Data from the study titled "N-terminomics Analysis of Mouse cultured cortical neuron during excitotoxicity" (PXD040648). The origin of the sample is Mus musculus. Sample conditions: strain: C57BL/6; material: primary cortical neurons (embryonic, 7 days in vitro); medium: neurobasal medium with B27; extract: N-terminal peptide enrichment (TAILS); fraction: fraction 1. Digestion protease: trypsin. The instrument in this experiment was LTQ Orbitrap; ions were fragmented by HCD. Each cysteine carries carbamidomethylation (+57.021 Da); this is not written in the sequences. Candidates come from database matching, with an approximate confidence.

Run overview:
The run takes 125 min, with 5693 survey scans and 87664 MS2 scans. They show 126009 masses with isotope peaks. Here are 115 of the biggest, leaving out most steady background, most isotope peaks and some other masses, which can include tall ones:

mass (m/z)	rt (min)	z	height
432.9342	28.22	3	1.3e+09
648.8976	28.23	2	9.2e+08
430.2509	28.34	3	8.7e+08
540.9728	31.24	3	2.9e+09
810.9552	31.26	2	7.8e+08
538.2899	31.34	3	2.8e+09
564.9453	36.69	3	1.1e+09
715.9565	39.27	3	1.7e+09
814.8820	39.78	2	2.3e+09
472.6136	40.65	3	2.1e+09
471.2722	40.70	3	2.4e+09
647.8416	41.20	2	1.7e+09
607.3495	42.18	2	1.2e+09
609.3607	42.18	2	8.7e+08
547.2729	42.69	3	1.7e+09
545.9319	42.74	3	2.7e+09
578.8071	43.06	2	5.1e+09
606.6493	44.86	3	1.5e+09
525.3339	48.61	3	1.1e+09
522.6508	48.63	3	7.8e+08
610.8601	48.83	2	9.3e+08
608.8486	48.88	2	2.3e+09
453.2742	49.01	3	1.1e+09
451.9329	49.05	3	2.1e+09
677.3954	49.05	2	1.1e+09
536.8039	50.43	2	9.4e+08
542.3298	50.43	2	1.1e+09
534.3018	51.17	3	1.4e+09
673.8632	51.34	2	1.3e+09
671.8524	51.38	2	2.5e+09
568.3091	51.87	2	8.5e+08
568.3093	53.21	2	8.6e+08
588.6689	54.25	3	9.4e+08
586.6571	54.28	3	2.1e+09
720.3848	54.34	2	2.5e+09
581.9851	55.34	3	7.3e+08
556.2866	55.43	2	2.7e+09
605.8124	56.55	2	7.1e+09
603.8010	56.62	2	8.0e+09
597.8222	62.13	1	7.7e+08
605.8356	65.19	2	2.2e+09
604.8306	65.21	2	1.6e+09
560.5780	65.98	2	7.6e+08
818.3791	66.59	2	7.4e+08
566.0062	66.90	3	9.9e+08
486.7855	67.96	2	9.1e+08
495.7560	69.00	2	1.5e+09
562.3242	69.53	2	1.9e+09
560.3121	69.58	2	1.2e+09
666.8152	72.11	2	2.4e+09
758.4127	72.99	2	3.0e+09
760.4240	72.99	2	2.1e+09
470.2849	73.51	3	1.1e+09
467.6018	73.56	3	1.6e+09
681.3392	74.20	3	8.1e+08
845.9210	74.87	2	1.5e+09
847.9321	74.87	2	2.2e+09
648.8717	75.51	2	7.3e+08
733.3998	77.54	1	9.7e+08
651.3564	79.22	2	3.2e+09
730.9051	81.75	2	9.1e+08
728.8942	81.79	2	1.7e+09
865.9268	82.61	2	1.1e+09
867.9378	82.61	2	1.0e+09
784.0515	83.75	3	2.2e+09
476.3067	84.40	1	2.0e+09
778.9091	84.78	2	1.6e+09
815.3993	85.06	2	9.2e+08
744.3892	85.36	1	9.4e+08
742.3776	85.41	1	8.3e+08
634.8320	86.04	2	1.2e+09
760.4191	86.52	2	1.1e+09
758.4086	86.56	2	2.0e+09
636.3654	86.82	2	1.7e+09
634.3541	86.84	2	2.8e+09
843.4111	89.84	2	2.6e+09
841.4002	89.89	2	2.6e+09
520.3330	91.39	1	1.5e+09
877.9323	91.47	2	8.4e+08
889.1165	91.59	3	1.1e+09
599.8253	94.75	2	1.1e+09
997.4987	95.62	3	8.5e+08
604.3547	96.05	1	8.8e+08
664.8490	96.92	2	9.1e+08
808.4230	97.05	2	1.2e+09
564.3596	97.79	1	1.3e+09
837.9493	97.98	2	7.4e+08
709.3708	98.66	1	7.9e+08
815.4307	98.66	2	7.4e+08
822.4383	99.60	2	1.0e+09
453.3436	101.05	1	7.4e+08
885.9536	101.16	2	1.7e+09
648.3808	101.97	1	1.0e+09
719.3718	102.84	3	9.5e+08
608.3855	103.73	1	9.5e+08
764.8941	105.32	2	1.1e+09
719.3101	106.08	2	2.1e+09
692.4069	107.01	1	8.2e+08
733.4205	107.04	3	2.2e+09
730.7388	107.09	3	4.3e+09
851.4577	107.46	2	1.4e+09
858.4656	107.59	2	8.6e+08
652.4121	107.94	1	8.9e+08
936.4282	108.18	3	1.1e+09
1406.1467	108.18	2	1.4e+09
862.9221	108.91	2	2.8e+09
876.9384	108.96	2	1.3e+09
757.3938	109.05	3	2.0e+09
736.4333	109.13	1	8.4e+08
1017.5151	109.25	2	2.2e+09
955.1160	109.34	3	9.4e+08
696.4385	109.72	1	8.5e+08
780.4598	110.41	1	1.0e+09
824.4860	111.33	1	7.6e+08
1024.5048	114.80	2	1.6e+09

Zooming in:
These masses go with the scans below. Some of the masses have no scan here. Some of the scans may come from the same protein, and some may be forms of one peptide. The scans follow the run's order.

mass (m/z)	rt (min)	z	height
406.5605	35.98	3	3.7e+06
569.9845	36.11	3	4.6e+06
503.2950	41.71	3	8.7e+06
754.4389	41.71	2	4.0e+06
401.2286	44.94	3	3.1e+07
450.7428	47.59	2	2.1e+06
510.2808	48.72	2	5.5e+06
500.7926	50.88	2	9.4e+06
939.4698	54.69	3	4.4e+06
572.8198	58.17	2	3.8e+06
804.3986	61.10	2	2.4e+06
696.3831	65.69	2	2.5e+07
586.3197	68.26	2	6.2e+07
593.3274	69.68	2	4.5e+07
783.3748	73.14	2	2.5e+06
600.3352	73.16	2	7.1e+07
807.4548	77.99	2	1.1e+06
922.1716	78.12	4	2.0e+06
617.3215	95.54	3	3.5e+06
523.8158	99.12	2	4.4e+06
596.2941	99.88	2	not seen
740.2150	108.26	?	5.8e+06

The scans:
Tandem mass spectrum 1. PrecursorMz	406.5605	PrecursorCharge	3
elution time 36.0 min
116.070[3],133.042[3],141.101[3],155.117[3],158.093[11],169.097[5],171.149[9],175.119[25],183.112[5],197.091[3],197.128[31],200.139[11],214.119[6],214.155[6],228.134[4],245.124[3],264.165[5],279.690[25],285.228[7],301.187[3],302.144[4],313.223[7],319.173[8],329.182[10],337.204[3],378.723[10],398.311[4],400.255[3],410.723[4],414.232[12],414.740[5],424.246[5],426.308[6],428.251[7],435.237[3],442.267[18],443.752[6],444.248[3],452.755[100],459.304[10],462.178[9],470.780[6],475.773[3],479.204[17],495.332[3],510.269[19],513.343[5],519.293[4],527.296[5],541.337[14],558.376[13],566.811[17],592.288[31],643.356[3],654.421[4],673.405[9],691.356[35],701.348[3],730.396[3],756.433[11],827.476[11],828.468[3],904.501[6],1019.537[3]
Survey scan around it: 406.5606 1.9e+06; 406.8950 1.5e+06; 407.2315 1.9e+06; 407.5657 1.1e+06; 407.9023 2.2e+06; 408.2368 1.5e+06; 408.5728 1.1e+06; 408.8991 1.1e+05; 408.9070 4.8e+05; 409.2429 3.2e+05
Rank 1: VNLAM(+15.99)DVGK(+28.03)AR
Chance of being right: 0.85
Protein: Pyruvate kinase PKM (Pkm, P52480)
Peak labels: 158.093 -> y1-NH3, 175.119 -> y1, 197.091 -> b2-NH3, 214.119 -> b2, 279.690 -> y5(2+), 337.204 -> y6(2+), 378.723 -> y7-CH4SO(2+), 410.723 -> y7(2+), 459.304 -> y4, 558.376 -> y5, 673.405 -> y6, 756.433 -> y7-CH4SO, 827.476 -> y8-CH4SO

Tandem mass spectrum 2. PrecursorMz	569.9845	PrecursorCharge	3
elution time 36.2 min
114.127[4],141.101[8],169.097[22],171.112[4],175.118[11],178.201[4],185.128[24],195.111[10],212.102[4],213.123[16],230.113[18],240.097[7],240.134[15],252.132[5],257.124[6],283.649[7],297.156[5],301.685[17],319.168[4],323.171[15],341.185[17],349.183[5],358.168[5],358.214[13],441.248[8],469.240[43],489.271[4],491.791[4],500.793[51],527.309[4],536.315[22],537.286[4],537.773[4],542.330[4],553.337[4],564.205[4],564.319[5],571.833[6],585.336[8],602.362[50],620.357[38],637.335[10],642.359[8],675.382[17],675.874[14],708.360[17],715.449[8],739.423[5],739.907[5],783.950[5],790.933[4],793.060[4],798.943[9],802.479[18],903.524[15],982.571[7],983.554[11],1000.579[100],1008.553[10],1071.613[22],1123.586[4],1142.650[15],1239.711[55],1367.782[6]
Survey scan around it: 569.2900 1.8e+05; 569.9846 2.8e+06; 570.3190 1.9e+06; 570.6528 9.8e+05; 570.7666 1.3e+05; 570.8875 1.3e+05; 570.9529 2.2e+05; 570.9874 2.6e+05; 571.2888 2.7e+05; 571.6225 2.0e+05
Rank 1: unknown

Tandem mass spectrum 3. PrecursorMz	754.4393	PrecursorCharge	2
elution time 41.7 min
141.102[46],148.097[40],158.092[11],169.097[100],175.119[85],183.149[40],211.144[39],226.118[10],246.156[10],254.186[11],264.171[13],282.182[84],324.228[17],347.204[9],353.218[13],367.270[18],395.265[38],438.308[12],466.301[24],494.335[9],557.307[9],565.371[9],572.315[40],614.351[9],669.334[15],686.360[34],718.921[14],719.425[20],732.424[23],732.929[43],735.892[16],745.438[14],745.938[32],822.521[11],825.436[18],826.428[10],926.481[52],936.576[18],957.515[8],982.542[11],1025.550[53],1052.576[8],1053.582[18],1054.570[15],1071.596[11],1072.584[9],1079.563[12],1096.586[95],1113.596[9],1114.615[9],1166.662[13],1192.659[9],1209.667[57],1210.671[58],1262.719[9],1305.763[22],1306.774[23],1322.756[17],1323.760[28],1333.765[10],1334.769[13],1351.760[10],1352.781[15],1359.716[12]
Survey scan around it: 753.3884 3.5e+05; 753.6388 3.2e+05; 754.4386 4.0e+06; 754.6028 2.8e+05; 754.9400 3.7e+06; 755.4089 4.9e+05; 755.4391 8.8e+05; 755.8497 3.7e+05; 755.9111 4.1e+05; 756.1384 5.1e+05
Rank 1: APIIAVTRNPQTAR
Chance of being right: 0.99
Protein: Pyruvate kinase PKM (Pkm, P52480)
Peak labels: 141.102 -> a2, 158.092 -> y1-NH3, 169.097 -> b2, 175.119 -> y1, 183.149 -> int. PI-CO, 211.144 -> int. PI, 226.118 -> int. PQ, 246.156 -> y2, 254.186 -> a3, 264.171 -> b3-H2O, 282.182 -> b3, 324.228 -> int. PII, 347.204 -> y3, 367.270 -> a4, 395.265 -> b4, 438.308 -> a5, 466.301 -> b5, 494.335 -> int. PIIAV, 557.307 -> y10(2+), 565.371 -> b6, 572.315 -> y5, 669.334 -> y6-NH3, 686.360 -> y6, 718.921 -> y13(2+), 719.425 -> y13(2+) M+1, 745.438 -> parent-H2O(2+), 822.521 -> b8, 825.436 -> y7-NH3, 926.481 -> y8-NH3, 1025.550 -> y9-NH3, 1096.586 -> y10-NH3, 1209.667 -> y11-NH3, 1210.671 -> y11-NH3 M+1, 1262.719 -> b12, 1305.763 -> a13, 1306.774 -> a13 M+1, 1322.756 -> y12-NH3, 1323.760 -> y12-NH3 M+1, 1333.765 -> b13, 1334.769 -> b13 M+1

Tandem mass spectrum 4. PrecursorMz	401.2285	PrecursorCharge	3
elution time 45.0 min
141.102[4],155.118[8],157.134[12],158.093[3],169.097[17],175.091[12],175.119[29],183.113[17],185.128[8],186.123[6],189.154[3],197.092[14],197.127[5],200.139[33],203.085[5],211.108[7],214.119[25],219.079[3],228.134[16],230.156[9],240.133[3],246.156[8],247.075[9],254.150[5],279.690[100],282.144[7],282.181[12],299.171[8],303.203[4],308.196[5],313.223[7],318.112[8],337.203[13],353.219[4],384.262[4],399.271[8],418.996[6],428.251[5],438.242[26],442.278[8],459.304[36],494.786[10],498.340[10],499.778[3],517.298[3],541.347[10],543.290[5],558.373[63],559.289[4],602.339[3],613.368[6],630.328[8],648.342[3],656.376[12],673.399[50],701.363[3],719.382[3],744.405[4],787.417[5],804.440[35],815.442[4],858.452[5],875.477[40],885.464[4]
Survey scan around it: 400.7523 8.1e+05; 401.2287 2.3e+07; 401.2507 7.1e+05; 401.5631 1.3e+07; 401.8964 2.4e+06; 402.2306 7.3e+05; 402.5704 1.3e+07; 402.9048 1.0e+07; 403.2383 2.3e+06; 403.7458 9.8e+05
Against scan 1, this peptide measures about 16.00 Da lighter. The peaks in common include scan 1's b2, y1, y4, y5, y5(2+), y6 and y6(2+).
Rank 1: VNLAMDVGK(+28.03)AR
Chance of being right: 0.90
Protein: Pyruvate kinase PKM (Pkm, P52480)
Peak labels: 157.134 -> int. LA-CO, 158.093 -> y1-NH3, 175.091 -> int. AM-CO, 175.119 -> y1, 185.128 -> int. LA, 186.123 -> a2, 197.092 -> b2-NH3, 200.139 -> int. NL-CO, 203.085 -> int. AM, 214.119 -> b2, 219.079 -> int. MD-CO, 228.134 -> int. NL, 230.156 -> y4(2+), 246.156 -> y2, 247.075 -> int. MD, 279.690 -> y5(2+), 299.171 -> int. NLA, 313.223 -> int. VGK(+28.03), 318.112 -> int. AMD, 337.203 -> y6(2+), 384.262 -> int. VGK(+28.03)A, 428.251 -> int. DVGK(+28.03), 438.242 -> y8(2+), 442.278 -> y4-NH3, 459.304 -> y4, 494.786 -> y9(2+), 541.347 -> y5-NH3, 543.290 -> y10-NH3(2+), 558.373 -> y5, 656.376 -> y6-NH3, 673.399 -> y6, 787.417 -> y7-NH3, 804.440 -> y7, 858.452 -> y8-NH3, 875.477 -> y8

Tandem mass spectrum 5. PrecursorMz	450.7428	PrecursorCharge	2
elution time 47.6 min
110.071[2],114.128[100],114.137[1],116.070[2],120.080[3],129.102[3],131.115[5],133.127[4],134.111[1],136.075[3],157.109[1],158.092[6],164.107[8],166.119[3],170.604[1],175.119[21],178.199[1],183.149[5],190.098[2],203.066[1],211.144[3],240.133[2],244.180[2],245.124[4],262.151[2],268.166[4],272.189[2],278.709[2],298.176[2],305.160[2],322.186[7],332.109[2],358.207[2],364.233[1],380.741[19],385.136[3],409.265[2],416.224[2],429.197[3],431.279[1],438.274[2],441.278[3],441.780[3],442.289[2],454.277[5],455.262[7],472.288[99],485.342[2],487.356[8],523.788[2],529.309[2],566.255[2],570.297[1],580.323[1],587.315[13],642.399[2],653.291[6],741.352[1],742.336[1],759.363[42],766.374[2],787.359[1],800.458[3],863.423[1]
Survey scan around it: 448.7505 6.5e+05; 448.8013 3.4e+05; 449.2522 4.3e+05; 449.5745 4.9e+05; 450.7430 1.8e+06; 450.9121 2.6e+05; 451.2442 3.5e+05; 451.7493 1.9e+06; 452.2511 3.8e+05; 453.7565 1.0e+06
Rank 1: (+28.03)-LGDDPLSR
Chance of being right: 0.90
Protein: Eukaryotic translation initiation factor 3 subunit A (Eif3a, P23116)
Peak labels: 114.128 -> a1, 157.109 -> y1-H2O, 158.092 -> y1-NH3, 175.119 -> y1, 183.149 -> int. PL-CO, 211.144 -> int. PL, 245.124 -> y2-NH3, 262.151 -> y2, 298.176 -> int. PLS, 358.207 -> y3-NH3, 385.136 -> int. GDDP, 429.197 -> b4, 454.277 -> y4-H2O, 455.262 -> y4-NH3, 472.288 -> y4, 587.315 -> y5, 741.352 -> y7-H2O, 742.336 -> y7-NH3, 759.363 -> y7

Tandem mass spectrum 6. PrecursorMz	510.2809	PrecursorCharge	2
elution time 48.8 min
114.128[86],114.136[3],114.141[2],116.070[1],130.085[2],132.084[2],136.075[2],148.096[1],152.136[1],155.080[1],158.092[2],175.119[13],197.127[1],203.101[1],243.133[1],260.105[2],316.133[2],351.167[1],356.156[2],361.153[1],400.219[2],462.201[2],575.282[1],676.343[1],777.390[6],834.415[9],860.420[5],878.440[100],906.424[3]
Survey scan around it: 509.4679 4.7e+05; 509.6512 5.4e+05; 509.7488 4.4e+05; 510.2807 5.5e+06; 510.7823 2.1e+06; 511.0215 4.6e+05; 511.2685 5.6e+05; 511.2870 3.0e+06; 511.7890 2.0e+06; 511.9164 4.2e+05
Rank 1: (+28.03)-ITTMQLER
Chance of being right: 0.90
Protein: Eukaryotic translation initiation factor 3 subunit A (Eif3a, P23116)
Peak labels: 114.128 -> a1, 158.092 -> y1-NH3, 175.119 -> y1, 203.101 -> int. TT, 243.133 -> int. LE, 260.105 -> int. MQ, 361.153 -> int. TMQ, 400.219 -> y3-NH3, 462.201 -> int. TTMQ, 676.343 -> y5, 777.390 -> y6, 860.420 -> y7-H2O, 878.440 -> y7

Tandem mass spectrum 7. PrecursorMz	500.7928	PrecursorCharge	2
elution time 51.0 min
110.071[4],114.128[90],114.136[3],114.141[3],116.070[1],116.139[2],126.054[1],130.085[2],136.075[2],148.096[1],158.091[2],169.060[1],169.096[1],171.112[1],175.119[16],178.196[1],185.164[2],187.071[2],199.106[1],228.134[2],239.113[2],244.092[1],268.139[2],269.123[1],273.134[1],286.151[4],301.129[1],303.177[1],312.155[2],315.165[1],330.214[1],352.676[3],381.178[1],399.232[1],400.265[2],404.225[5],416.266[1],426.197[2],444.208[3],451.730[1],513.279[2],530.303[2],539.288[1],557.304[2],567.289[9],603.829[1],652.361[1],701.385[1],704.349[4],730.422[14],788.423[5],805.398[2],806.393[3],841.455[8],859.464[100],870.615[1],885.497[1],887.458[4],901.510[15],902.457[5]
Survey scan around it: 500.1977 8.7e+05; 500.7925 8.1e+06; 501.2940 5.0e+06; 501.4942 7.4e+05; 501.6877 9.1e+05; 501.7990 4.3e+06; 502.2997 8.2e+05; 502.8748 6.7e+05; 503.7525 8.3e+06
Rank 1: (+28.03)-LESLNIQR
Chance of being right: 0.90
Protein: Eukaryotic translation initiation factor 3 subunit A (Eif3a, P23116)
Peak labels: 114.128 -> a1, 158.091 -> y1-NH3, 175.119 -> y1, 228.134 -> int. LN, 286.151 -> y2-NH3, 303.177 -> y2, 315.165 -> int. SLN, 399.232 -> y3-NH3, 416.266 -> y3, 444.208 -> int. ESLN, 513.279 -> y4-NH3, 530.303 -> y4, 730.422 -> y6, 841.455 -> y7-H2O, 859.464 -> y7

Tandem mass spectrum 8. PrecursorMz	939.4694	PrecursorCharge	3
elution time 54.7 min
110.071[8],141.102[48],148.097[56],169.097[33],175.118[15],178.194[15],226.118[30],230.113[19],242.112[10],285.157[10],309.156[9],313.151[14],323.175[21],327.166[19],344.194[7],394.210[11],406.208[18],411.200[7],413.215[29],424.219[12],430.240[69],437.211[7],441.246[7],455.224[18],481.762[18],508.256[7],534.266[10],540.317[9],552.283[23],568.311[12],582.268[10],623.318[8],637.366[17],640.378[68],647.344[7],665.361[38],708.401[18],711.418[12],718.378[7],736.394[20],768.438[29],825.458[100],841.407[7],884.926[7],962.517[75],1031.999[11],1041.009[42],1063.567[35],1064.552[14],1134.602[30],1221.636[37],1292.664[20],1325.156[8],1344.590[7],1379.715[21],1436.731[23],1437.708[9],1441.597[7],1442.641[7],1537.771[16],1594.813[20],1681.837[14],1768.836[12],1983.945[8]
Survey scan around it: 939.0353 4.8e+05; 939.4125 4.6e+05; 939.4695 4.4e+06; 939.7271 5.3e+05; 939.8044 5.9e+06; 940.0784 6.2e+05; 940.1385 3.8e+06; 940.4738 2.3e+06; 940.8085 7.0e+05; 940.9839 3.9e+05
Rank 1: APPQTQLPSGASSGTGSASATHGGAPLPGTR
Chance of being right: 0.99
Protein: Large proline-rich protein BAG6 (Bag6, Q9Z1R2)
Peak labels: 110.071 -> imm H, 141.102 -> a2, 169.097 -> b2, 175.118 -> y1, 226.118 -> int. PQ, 230.113 -> int. QT, 242.112 -> int. PSG, 309.156 -> int. PQT-H2O, 313.151 -> int. PSGA, 327.166 -> int. PQT, 394.210 -> b4, 413.215 -> y4-NH3, 424.219 -> int. PPQT, 430.240 -> y4, 455.224 -> int. PQTQ, 481.762 -> y10(2+), 568.311 -> int. PQTQL, 623.318 -> b6, 640.378 -> y6, 665.361 -> int. PPQTQL, 708.401 -> a7, 711.418 -> y7, 718.378 -> b7-H2O, 736.394 -> b7, 768.438 -> y8, 825.458 -> y9, 841.407 -> y19(2+), 884.926 -> y20(2+), 962.517 -> y10, 1031.999 -> y24-H2O(2+), 1041.009 -> y24(2+), 1063.567 -> y11, 1134.602 -> y12, 1221.636 -> y13, 1292.664 -> y14, 1379.715 -> y15, 1436.731 -> y16, 1437.708 -> b16, 1537.771 -> y17, 1594.813 -> y18, 1681.837 -> y19, 1768.836 -> y20, 1983.945 -> y23

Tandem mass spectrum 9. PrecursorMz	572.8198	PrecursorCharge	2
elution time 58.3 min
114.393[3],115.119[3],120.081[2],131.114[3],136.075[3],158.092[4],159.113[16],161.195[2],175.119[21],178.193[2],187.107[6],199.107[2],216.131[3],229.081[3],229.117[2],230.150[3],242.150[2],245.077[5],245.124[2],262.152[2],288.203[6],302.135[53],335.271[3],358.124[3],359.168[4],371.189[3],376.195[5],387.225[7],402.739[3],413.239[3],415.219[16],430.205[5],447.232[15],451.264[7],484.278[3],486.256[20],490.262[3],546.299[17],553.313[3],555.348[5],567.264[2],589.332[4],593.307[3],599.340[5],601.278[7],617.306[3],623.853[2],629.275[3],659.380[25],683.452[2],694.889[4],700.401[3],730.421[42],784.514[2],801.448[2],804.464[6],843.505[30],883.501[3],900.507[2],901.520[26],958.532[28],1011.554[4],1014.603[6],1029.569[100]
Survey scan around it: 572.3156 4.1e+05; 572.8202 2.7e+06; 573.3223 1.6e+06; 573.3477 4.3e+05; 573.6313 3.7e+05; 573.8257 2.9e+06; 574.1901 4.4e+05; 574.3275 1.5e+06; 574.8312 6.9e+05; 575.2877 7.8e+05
Rank 1: (+28.03)-SADIALVAGGSR
Chance of being right: 0.90
Protein: Large ribosomal subunit protein uL2m (Mrpl2, Q9D773)
Peak labels: 158.092 -> y1-NH3, 159.113 -> a2, 175.119 -> y1, 187.107 -> b2, 229.117 -> int. DI, 245.124 -> y2-NH3, 262.152 -> y2, 302.135 -> b3, 359.168 -> y4-NH3, 371.189 -> int. ADIA, 376.195 -> y4, 387.225 -> a4, 413.239 -> int. DIAL, 415.219 -> b4, 430.205 -> y5-NH3, 447.232 -> y5, 486.256 -> b5, 546.299 -> y6, 599.340 -> b6, 659.380 -> y7, 730.421 -> y8, 843.505 -> y9, 958.532 -> y10, 1011.554 -> y11-H2O, 1029.569 -> y11

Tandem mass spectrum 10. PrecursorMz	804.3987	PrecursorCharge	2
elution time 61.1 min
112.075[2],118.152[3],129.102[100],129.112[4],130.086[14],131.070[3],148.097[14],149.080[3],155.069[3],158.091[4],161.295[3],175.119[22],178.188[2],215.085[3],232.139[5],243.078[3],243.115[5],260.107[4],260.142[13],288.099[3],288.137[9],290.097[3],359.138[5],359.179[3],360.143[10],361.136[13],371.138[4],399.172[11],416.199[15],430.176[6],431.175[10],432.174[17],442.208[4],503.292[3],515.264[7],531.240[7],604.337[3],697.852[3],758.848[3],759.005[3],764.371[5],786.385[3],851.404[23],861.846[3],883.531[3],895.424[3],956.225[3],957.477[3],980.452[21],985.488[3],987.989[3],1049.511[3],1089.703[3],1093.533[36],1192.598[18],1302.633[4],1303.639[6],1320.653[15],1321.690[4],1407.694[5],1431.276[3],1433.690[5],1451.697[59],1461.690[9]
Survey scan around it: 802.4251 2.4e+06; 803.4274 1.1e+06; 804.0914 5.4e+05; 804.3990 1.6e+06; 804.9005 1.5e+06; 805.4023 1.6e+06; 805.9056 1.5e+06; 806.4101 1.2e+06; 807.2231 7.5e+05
Rank 1: (+28.03)-QMQVLESCTATVGR
Chance of being right: 0.90
Protein: Large ribosomal subunit protein uL2m (Mrpl2, Q9D773)
Peak labels: 129.102 -> a1, 129.112 -> imm R, 158.091 -> y1-NH3, 175.119 -> y1, 232.139 -> y2, 260.107 -> int. MQ, 260.142 -> a2, 288.137 -> b2, 399.172 -> b3-NH3, 416.199 -> b3, 503.292 -> y5, 515.264 -> b4, 604.337 -> y6, 764.371 -> y7, 851.404 -> y8, 980.452 -> y9, 1093.533 -> y10, 1192.598 -> y11, 1302.633 -> y12-H2O, 1303.639 -> y12-NH3, 1320.653 -> y12, 1433.690 -> b13, 1451.697 -> y13

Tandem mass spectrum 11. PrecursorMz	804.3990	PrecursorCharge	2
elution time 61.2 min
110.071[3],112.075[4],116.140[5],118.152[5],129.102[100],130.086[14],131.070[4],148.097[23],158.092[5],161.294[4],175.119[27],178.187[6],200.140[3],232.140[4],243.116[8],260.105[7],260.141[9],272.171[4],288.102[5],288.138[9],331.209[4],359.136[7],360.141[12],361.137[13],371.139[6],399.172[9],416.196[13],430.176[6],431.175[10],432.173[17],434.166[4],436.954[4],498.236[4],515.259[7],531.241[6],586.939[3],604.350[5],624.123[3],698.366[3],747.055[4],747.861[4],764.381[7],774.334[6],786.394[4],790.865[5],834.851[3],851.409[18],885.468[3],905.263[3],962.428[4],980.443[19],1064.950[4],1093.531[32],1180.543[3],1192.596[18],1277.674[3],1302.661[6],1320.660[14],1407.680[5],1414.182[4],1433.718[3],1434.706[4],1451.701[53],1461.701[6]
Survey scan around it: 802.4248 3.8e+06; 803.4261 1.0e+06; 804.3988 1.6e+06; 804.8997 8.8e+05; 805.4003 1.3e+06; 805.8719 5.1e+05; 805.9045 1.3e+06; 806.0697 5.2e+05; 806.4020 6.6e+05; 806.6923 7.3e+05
Same precursor as scan 10 and at about the same time. The peaks in common include that scan's y6, y7, y8, y9, y10, y11, y12 and y13.
Rank 1: (+28.03)-QMQVLESCTATVGR
Chance of being right: 0.90
Protein: Large ribosomal subunit protein uL2m (Mrpl2, Q9D773)
Peak labels: 129.102 -> a1, 158.092 -> y1-NH3, 175.119 -> y1, 232.140 -> y2, 260.105 -> int. MQ, 260.141 -> a2, 288.138 -> b2, 331.209 -> y3, 399.172 -> b3-NH3, 416.196 -> b3, 498.236 -> b4-NH3, 515.259 -> b4, 604.350 -> y6, 764.381 -> y7, 851.409 -> y8, 962.428 -> y9-H2O, 980.443 -> y9, 1093.531 -> y10, 1192.596 -> y11, 1302.661 -> y12-H2O, 1320.660 -> y12, 1451.701 -> y13

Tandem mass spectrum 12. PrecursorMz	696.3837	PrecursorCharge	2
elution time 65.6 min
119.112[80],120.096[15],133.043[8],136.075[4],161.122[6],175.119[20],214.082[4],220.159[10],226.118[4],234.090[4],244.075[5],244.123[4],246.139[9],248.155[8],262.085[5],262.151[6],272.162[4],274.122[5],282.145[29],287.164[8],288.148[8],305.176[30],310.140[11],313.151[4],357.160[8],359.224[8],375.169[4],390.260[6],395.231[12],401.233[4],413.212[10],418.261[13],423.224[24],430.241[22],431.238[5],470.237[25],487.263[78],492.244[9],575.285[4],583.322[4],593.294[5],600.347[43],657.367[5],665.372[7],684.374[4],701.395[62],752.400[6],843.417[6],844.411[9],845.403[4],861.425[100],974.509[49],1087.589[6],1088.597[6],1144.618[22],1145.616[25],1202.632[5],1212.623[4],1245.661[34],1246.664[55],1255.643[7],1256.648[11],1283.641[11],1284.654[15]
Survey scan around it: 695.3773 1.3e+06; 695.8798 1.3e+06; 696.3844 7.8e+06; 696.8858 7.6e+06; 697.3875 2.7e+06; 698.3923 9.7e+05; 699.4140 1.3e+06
Rank 1: (+32.06)-NTGIICTIGPASR
Chance of being right: 0.90
Protein: Pyruvate kinase PKM (Pkm, P52480)
Peak labels: 119.112 -> a1, 133.043 -> imm C(cam), 175.119 -> y1, 220.159 -> a2, 226.118 -> int. GPA, 234.090 -> int. CT-CO, 244.075 -> int. CT-H2O, 248.155 -> b2, 262.085 -> int. CT, 262.151 -> y2, 272.162 -> int. TGI, 274.122 -> int. IC, 287.164 -> b3-H2O, 288.148 -> b3-NH3, 305.176 -> b3, 313.151 -> int. GPAS, 357.160 -> int. ICT-H2O, 375.169 -> int. ICT, 401.233 -> b4-NH3, 413.212 -> y4-NH3, 418.261 -> b4, 430.241 -> y4, 470.237 -> y5-NH3, 487.263 -> y5, 583.322 -> y6-NH3, 600.347 -> y6, 684.374 -> y7-NH3, 701.395 -> y7, 843.417 -> y8-H2O, 861.425 -> y8, 974.509 -> y9, 1087.589 -> y10, 1088.597 -> y10 M+1, 1144.618 -> y11, 1145.616 -> y11 M+1, 1245.661 -> y12

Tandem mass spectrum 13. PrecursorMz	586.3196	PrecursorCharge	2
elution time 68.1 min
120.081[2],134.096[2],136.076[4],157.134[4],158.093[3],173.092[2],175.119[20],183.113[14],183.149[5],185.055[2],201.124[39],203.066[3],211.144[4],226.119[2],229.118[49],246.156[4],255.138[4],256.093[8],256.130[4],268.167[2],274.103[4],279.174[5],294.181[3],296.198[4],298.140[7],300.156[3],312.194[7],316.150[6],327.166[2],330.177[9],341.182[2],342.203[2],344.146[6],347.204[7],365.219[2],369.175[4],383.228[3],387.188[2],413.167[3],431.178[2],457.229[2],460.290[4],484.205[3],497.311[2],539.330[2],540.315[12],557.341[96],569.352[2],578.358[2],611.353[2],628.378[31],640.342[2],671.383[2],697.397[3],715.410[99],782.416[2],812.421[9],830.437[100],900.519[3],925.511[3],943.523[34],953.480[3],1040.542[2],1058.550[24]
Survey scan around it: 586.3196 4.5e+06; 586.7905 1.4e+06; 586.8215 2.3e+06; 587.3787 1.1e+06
Rank 1: LDIDSAPITAR
Chance of being right: 0.99
Protein: Pyruvate kinase PKM (Pkm, P52480)
Peak labels: 158.093 -> y1-NH3, 173.092 -> int. TA, 175.119 -> y1, 183.149 -> int. PI-CO, 185.055 -> int. DS-H2O, 201.124 -> a2, 203.066 -> int. DS, 211.144 -> int. PI, 229.118 -> b2, 246.156 -> y2, 256.093 -> int. DSA-H2O, 256.130 -> int. SAP, 274.103 -> int. DSA, 279.174 -> y5(2+), 294.181 -> int. PIT-H2O, 298.140 -> int. IDS-H2O, 312.194 -> int. PIT, 316.150 -> int. IDS, 330.177 -> y3-NH3, 342.203 -> b3, 344.146 -> int. DID, 347.204 -> y3, 383.228 -> int. APIT, 387.188 -> int. IDSA, 431.178 -> int. DIDS, 457.229 -> b4, 460.290 -> y4, 539.330 -> y5-H2O, 540.315 -> y5-NH3, 557.341 -> y5, 611.353 -> y6-NH3, 628.378 -> y6, 697.397 -> y7-H2O, 715.410 -> y7, 812.421 -> y8-H2O, 830.437 -> y8, 925.511 -> y9-H2O, 943.523 -> y9, 1040.542 -> y10-H2O, 1058.550 -> y10

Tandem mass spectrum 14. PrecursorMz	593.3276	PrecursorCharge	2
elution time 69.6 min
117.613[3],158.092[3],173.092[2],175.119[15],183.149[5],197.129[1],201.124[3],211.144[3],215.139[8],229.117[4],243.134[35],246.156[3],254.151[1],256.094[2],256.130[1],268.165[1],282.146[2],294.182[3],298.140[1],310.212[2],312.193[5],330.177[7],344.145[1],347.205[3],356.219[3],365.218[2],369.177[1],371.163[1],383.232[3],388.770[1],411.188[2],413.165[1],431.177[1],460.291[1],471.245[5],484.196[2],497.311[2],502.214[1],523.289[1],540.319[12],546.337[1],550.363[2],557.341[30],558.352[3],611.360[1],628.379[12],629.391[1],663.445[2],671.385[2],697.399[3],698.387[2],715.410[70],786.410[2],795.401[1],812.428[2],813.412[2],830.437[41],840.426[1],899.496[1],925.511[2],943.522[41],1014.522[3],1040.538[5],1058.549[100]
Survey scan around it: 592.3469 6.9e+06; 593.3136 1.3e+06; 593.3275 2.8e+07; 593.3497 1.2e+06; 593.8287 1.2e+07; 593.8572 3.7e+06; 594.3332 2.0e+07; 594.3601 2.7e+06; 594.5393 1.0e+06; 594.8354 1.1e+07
Rank 1: none found

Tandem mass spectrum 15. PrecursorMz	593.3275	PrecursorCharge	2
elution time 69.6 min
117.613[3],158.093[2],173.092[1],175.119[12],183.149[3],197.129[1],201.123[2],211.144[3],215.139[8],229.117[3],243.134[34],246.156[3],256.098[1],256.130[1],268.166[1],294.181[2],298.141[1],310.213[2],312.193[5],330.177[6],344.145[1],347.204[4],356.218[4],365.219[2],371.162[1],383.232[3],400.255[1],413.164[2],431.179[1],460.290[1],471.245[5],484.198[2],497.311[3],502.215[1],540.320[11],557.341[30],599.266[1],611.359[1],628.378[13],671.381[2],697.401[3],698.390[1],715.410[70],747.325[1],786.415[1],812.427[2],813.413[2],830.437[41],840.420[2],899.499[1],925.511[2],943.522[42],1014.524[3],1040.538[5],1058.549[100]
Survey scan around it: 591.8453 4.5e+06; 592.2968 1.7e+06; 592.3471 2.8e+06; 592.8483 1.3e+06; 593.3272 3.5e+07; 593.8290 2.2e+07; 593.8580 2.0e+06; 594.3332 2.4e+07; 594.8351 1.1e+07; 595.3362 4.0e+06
Rank 1: not identified

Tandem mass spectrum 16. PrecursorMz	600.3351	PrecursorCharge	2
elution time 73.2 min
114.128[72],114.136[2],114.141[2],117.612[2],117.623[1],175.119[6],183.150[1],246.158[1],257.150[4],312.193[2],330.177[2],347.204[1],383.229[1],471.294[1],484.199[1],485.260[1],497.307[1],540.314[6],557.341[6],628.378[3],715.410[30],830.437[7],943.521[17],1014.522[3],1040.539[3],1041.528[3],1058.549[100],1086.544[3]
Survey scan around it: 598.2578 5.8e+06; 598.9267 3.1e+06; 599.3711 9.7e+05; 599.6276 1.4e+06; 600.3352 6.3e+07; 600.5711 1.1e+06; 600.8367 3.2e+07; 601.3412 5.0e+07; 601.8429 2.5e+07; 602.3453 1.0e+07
Compared with scan 13, the neutral mass is about 28.03 Da heavier. Shared peaks include scan 13's y2, y3, y5, y6, y7, y8, y9 and y10. Moved by the same mass: that scan's b2 to 257.150, b4 to 485.260.
Rank 1: (+28.03)-LDIDSAPITAR
Chance of being right: 0.90
Protein: Pyruvate kinase PKM (Pkm, P52480)
Peak labels: 114.128 -> a1, 175.119 -> y1, 246.158 -> y2, 257.150 -> b2, 312.193 -> int. PIT, 330.177 -> y3-NH3, 347.204 -> y3, 383.229 -> int. APIT, 485.260 -> b4, 540.314 -> y5-NH3, 557.341 -> y5, 628.378 -> y6, 715.410 -> y7, 830.437 -> y8, 943.521 -> y9, 1040.539 -> y10-H2O, 1041.528 -> y10-NH3, 1058.549 -> y10

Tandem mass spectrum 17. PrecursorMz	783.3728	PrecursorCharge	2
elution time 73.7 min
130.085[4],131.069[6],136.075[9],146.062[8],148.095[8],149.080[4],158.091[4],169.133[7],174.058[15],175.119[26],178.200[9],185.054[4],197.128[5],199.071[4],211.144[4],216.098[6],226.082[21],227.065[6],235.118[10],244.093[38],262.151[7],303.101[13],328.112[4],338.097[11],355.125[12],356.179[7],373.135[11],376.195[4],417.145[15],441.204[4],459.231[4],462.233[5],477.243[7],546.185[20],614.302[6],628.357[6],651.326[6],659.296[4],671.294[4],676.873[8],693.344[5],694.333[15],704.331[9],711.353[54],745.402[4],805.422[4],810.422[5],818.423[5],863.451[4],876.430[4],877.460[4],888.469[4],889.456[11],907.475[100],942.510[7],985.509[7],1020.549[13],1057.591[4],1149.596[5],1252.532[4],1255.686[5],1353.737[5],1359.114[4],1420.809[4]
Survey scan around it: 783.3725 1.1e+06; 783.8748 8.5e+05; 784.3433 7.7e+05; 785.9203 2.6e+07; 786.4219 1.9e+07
Rank 1: (+42.01)-MENELPVPHTSNR
Chance of being right: 0.99
Protein: Polyhomeotic-like protein 2 (Phc2, Q9QWH1)
Peak labels: 146.062 -> a1, 158.091 -> y1-NH3, 169.133 -> int. PV-CO, 174.058 -> b1, 175.119 -> y1, 197.128 -> int. PV, 211.144 -> int. LP, 216.098 -> int. EN-CO, 226.082 -> int. EN-H2O, 235.118 -> int. PH, 244.093 -> int. EN, 303.101 -> b2, 355.125 -> int. ENE-H2O, 356.179 -> y6(2+), 373.135 -> int. ENE, 376.195 -> y3, 417.145 -> b3, 459.231 -> y4-H2O, 477.243 -> y4, 546.185 -> b4, 614.302 -> y5, 693.344 -> y6-H2O, 694.333 -> y6-NH3, 711.353 -> y6, 810.422 -> y7, 889.456 -> y8-H2O, 907.475 -> y8, 1020.549 -> y9, 1149.596 -> y10

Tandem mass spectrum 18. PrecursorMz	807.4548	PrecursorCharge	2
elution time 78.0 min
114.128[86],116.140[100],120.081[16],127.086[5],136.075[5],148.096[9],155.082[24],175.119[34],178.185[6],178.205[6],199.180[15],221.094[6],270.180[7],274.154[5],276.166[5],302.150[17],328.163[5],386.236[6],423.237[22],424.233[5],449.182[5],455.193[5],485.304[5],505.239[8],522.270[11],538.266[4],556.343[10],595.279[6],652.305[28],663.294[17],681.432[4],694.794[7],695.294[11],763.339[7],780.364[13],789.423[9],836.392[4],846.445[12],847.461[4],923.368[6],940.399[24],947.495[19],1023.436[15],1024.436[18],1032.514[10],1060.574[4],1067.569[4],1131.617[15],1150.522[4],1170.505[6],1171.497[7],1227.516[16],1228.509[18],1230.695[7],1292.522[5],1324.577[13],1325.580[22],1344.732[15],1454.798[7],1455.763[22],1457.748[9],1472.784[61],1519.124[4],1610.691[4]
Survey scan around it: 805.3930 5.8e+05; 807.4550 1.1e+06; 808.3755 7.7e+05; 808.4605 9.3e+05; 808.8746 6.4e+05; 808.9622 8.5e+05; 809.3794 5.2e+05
Rank 1: (+28.03)-LQNVAITGPAVPYSR
Chance of being right: 0.90
Protein: E3 ubiquitin-protein ligase NEDD4 (Nedd4, P46935)
Peak labels: 114.128 -> a1, 136.075 -> imm Y, 175.119 -> y1, 270.180 -> b2, 505.239 -> y4-NH3, 522.270 -> y4, 789.423 -> y7, 846.445 -> y8, 947.495 -> y9, 1060.574 -> y10, 1131.617 -> y11, 1230.695 -> y12, 1344.732 -> y13, 1455.763 -> y14-NH3, 1472.784 -> y14

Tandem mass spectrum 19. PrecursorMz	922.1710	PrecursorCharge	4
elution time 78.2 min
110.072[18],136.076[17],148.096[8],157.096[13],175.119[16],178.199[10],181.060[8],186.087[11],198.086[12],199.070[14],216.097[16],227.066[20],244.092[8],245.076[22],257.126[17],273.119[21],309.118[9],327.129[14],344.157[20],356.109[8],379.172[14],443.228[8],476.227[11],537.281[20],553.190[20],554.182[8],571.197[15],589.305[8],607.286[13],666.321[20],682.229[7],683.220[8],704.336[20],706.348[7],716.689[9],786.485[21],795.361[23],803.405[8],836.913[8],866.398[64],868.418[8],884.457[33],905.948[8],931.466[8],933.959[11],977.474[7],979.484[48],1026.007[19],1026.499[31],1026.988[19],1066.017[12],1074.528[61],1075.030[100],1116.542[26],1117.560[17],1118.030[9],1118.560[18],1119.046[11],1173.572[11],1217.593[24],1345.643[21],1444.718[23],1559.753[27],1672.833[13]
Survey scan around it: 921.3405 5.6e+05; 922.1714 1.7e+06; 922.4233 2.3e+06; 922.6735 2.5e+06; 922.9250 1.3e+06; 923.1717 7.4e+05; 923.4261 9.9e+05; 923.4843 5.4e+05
Rank 1: EDENTEYSGQAVQSPPSGHIDVQTHLAEEFNTR
Chance of being right: 0.99
Protein: E3 ubiquitin-protein ligase NEDD4 (Nedd4, P46935)
Peak labels: 110.072 -> imm H, 136.076 -> imm Y, 175.119 -> y1, 186.087 -> int. GQ, 198.086 -> int. NT-H2O, 216.097 -> int. NT, 227.066 -> b2-H2O, 244.092 -> int. EN, 245.076 -> b2, 257.126 -> int. GQA, 273.119 -> int. SGQ, 344.157 -> int. SGQA, 356.109 -> b3-H2O, 379.172 -> int. PSGH, 476.227 -> int. PPSGH, 537.281 -> y4, 571.197 -> b5-H2O, 589.305 -> int. PPSGHI, 607.286 -> int. PSGHID, 666.321 -> y5, 716.689 -> y19(3+), 795.361 -> y6, 836.913 -> y14(2+), 866.398 -> y7, 933.959 -> y16(2+), 977.474 -> y17(2+), 979.484 -> y8, 1026.007 -> y18(2+), 1066.017 -> y19-NH3(2+), 1074.528 -> y19(2+), 1075.030 -> y19(2+) M+1, 1116.542 -> y9, 1118.030 -> y20(2+), 1173.572 -> y21-NH3(2+), 1217.593 -> y10, 1345.643 -> y11, 1444.718 -> y12, 1559.753 -> y13, 1672.833 -> y14

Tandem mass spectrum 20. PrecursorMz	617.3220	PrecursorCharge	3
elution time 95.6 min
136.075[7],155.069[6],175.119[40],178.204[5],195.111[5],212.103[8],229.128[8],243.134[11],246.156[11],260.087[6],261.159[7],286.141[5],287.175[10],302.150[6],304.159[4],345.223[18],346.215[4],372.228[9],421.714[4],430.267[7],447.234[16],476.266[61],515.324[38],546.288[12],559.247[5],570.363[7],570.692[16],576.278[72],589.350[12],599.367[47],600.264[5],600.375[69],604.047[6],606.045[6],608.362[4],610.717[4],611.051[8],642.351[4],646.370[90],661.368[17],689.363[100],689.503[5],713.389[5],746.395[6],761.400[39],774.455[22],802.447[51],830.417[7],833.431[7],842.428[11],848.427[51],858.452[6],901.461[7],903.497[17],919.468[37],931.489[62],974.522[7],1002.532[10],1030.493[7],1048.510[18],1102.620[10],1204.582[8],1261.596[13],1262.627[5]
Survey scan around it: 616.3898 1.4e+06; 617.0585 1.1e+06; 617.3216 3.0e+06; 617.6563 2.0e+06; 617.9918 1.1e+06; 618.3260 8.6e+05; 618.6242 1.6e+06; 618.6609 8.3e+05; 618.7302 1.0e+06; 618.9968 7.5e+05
Rank 1: (+28.03)-RFDEILEASDGIMVAR
Chance of being right: 0.90
Protein: Pyruvate kinase PKM (Pkm, P52480)
Peak labels: 175.119 -> y1, 229.128 -> y2-NH3, 243.134 -> int. EI, 246.156 -> y2, 260.087 -> int. SDG, 286.141 -> int. DGI, 345.223 -> y3, 447.234 -> b3, 476.266 -> y4, 559.247 -> b4-NH3, 576.278 -> b4, 589.350 -> y5, 646.370 -> y6, 661.368 -> a5, 689.363 -> b5, 761.400 -> y7, 774.455 -> a6, 802.447 -> b6, 830.417 -> y8-H2O, 848.427 -> y8, 901.461 -> y9-H2O, 903.497 -> a7, 919.468 -> y9, 931.489 -> b7, 1002.532 -> b8, 1030.493 -> y10-H2O, 1048.510 -> y10, 1204.582 -> b10, 1261.596 -> b11

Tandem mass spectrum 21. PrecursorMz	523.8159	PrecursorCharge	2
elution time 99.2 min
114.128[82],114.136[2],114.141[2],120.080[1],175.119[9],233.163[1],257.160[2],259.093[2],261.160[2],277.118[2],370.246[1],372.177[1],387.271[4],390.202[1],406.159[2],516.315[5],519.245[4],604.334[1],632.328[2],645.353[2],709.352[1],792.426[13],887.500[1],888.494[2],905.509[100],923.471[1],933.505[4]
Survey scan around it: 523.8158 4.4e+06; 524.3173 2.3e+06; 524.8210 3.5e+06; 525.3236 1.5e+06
Rank 1: (+28.03)-LLFEELVR
Chance of being right: 0.90
Protein: a variant or close relative of Pyruvate kinase PKM (Pkm, P52480)
Peak labels: 114.128 -> a1, 120.080 -> imm F, 175.119 -> y1, 233.163 -> int. LF-CO, 257.160 -> y2-NH3, 259.093 -> int. EE, 261.160 -> int. LF, 277.118 -> int. FE, 370.246 -> y3-NH3, 372.177 -> int. EEL, 387.271 -> y3, 390.202 -> int. LFE, 406.159 -> int. FEE, 516.315 -> y4, 519.245 -> int. LFEE, 645.353 -> y5, 792.426 -> y6, 887.500 -> y7-H2O, 905.509 -> y7

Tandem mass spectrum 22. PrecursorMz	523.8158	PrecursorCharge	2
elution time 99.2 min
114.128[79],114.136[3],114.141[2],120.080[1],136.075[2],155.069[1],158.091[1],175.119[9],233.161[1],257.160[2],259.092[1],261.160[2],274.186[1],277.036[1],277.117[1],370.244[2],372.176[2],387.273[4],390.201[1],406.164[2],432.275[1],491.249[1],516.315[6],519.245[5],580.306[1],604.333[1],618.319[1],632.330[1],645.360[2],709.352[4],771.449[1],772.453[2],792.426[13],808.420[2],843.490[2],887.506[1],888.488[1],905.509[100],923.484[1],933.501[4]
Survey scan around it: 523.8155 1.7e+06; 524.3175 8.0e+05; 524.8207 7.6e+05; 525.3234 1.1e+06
The same precursor as scan 21 and at about the same time. Shared peaks include scan 21's y1, y3, y4, y5, y6 and y7.
Rank 1: (+28.03)-LLFEELVR
Chance of being right: 0.90
Protein: a variant or close relative of Pyruvate kinase PKM (Pkm, P52480)
Peak labels: 114.128 -> a1, 120.080 -> imm F, 158.091 -> y1-NH3, 175.119 -> y1, 257.160 -> y2-NH3, 259.092 -> int. EE, 261.160 -> int. LF, 274.186 -> y2, 277.117 -> int. FE, 370.244 -> y3-NH3, 372.176 -> int. EEL, 387.273 -> y3, 390.201 -> int. LFE, 406.164 -> int. FEE, 516.315 -> y4, 519.245 -> int. LFEE, 645.360 -> y5, 792.426 -> y6, 887.506 -> y7-H2O, 888.488 -> y7-NH3, 905.509 -> y7

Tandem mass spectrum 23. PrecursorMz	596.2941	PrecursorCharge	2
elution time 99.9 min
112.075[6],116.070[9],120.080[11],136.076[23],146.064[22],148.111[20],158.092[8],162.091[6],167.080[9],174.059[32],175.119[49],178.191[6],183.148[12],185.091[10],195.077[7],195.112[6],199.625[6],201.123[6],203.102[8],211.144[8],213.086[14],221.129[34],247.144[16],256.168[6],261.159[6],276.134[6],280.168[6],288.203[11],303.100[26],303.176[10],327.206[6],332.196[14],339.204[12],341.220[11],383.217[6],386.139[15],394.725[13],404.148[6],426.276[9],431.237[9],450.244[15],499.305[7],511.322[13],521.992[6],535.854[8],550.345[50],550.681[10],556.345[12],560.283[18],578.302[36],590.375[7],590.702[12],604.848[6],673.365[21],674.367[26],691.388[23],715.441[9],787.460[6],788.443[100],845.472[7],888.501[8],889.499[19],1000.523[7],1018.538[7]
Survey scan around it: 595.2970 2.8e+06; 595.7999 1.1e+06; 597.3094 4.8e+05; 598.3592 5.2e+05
Rank 1: (+42.01)-METPLQFQR
Chance of being right: 0.99
Protein: Small conductance calcium-activated potassium channel protein 2 (Kcnn2, P58390)
Peak labels: 120.080 -> imm F, 146.064 -> a1, 158.092 -> y1-NH3, 174.059 -> b1, 175.119 -> y1, 183.148 -> int. PL-CO, 211.144 -> int. PL, 276.134 -> int. QF, 303.100 -> b2, 303.176 -> y2, 339.204 -> int. PLQ, 386.139 -> b3-H2O, 394.725 -> y6(2+), 404.148 -> b3, 450.244 -> y3, 578.302 -> y4, 674.367 -> y5-NH3, 691.388 -> y5, 788.443 -> y6, 889.499 -> y7, 1000.523 -> y8-H2O, 1018.538 -> y8

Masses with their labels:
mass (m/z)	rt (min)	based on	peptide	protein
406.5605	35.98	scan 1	VNLAM(+15.99)DVGK(+28.03)AR	Pkm
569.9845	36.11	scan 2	no label	-
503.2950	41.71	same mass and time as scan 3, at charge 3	APIIAVTRNPQTAR	Pkm
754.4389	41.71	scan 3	APIIAVTRNPQTAR	Pkm
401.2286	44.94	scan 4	VNLAMDVGK(+28.03)AR	Pkm
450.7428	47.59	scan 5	(+28.03)-LGDDPLSR	Eif3a
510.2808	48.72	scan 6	(+28.03)-ITTMQLER	Eif3a
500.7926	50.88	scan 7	(+28.03)-LESLNIQR	Eif3a
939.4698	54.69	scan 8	APPQTQLPSGASSGTGSASATHGGAPLPGTR	Bag6
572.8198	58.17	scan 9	(+28.03)-SADIALVAGGSR	Mrpl2
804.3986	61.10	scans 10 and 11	(+28.03)-QMQVLESCTATVGR	Mrpl2
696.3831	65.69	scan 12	(+32.06)-NTGIICTIGPASR	Pkm
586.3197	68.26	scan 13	LDIDSAPITAR	Pkm
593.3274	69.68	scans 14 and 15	no label	-
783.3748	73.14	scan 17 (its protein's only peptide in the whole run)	(+42.01)-MENELPVPHTSNR	Phc2 (rests on one peptide)
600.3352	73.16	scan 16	(+28.03)-LDIDSAPITAR	Pkm
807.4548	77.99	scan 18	(+28.03)-LQNVAITGPAVPYSR	Nedd4
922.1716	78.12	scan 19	EDENTEYSGQAVQSPPSGHIDVQTHLAEEFNTR	Nedd4
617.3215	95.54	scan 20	(+28.03)-RFDEILEASDGIMVAR	Pkm
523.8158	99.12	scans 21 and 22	(+28.03)-LLFEELVR	a variant or close relative of Pkm
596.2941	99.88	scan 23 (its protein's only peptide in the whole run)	(+42.01)-METPLQFQR	Kcnn2 (rests on one peptide)
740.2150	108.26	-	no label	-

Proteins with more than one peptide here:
- Scans 1, 3, 4, 12, 13, 16, 20, 21 and 22: 6 peptides of Pyruvate kinase PKM (Pkm, P52480) or of its close relatives.
- Scans 5, 6 and 7: 3 peptides of Eukaryotic translation initiation factor 3 subunit A (Eif3a, P23116). These scans cover residues 582-589, 733-740 and 878-885 of its 1344 residues.
- Scans 9, 10 and 11: 2 peptides of Large ribosomal subunit protein uL2m (Mrpl2, Q9D773). These scans cover residues 137-148 and 234-247 of its 306 residues.
- Scans 18 and 19: 2 peptides of E3 ubiquitin-protein ligase NEDD4 (Nedd4, P46935). These scans cover residues 329-361 and 493-507 of its 887 residues.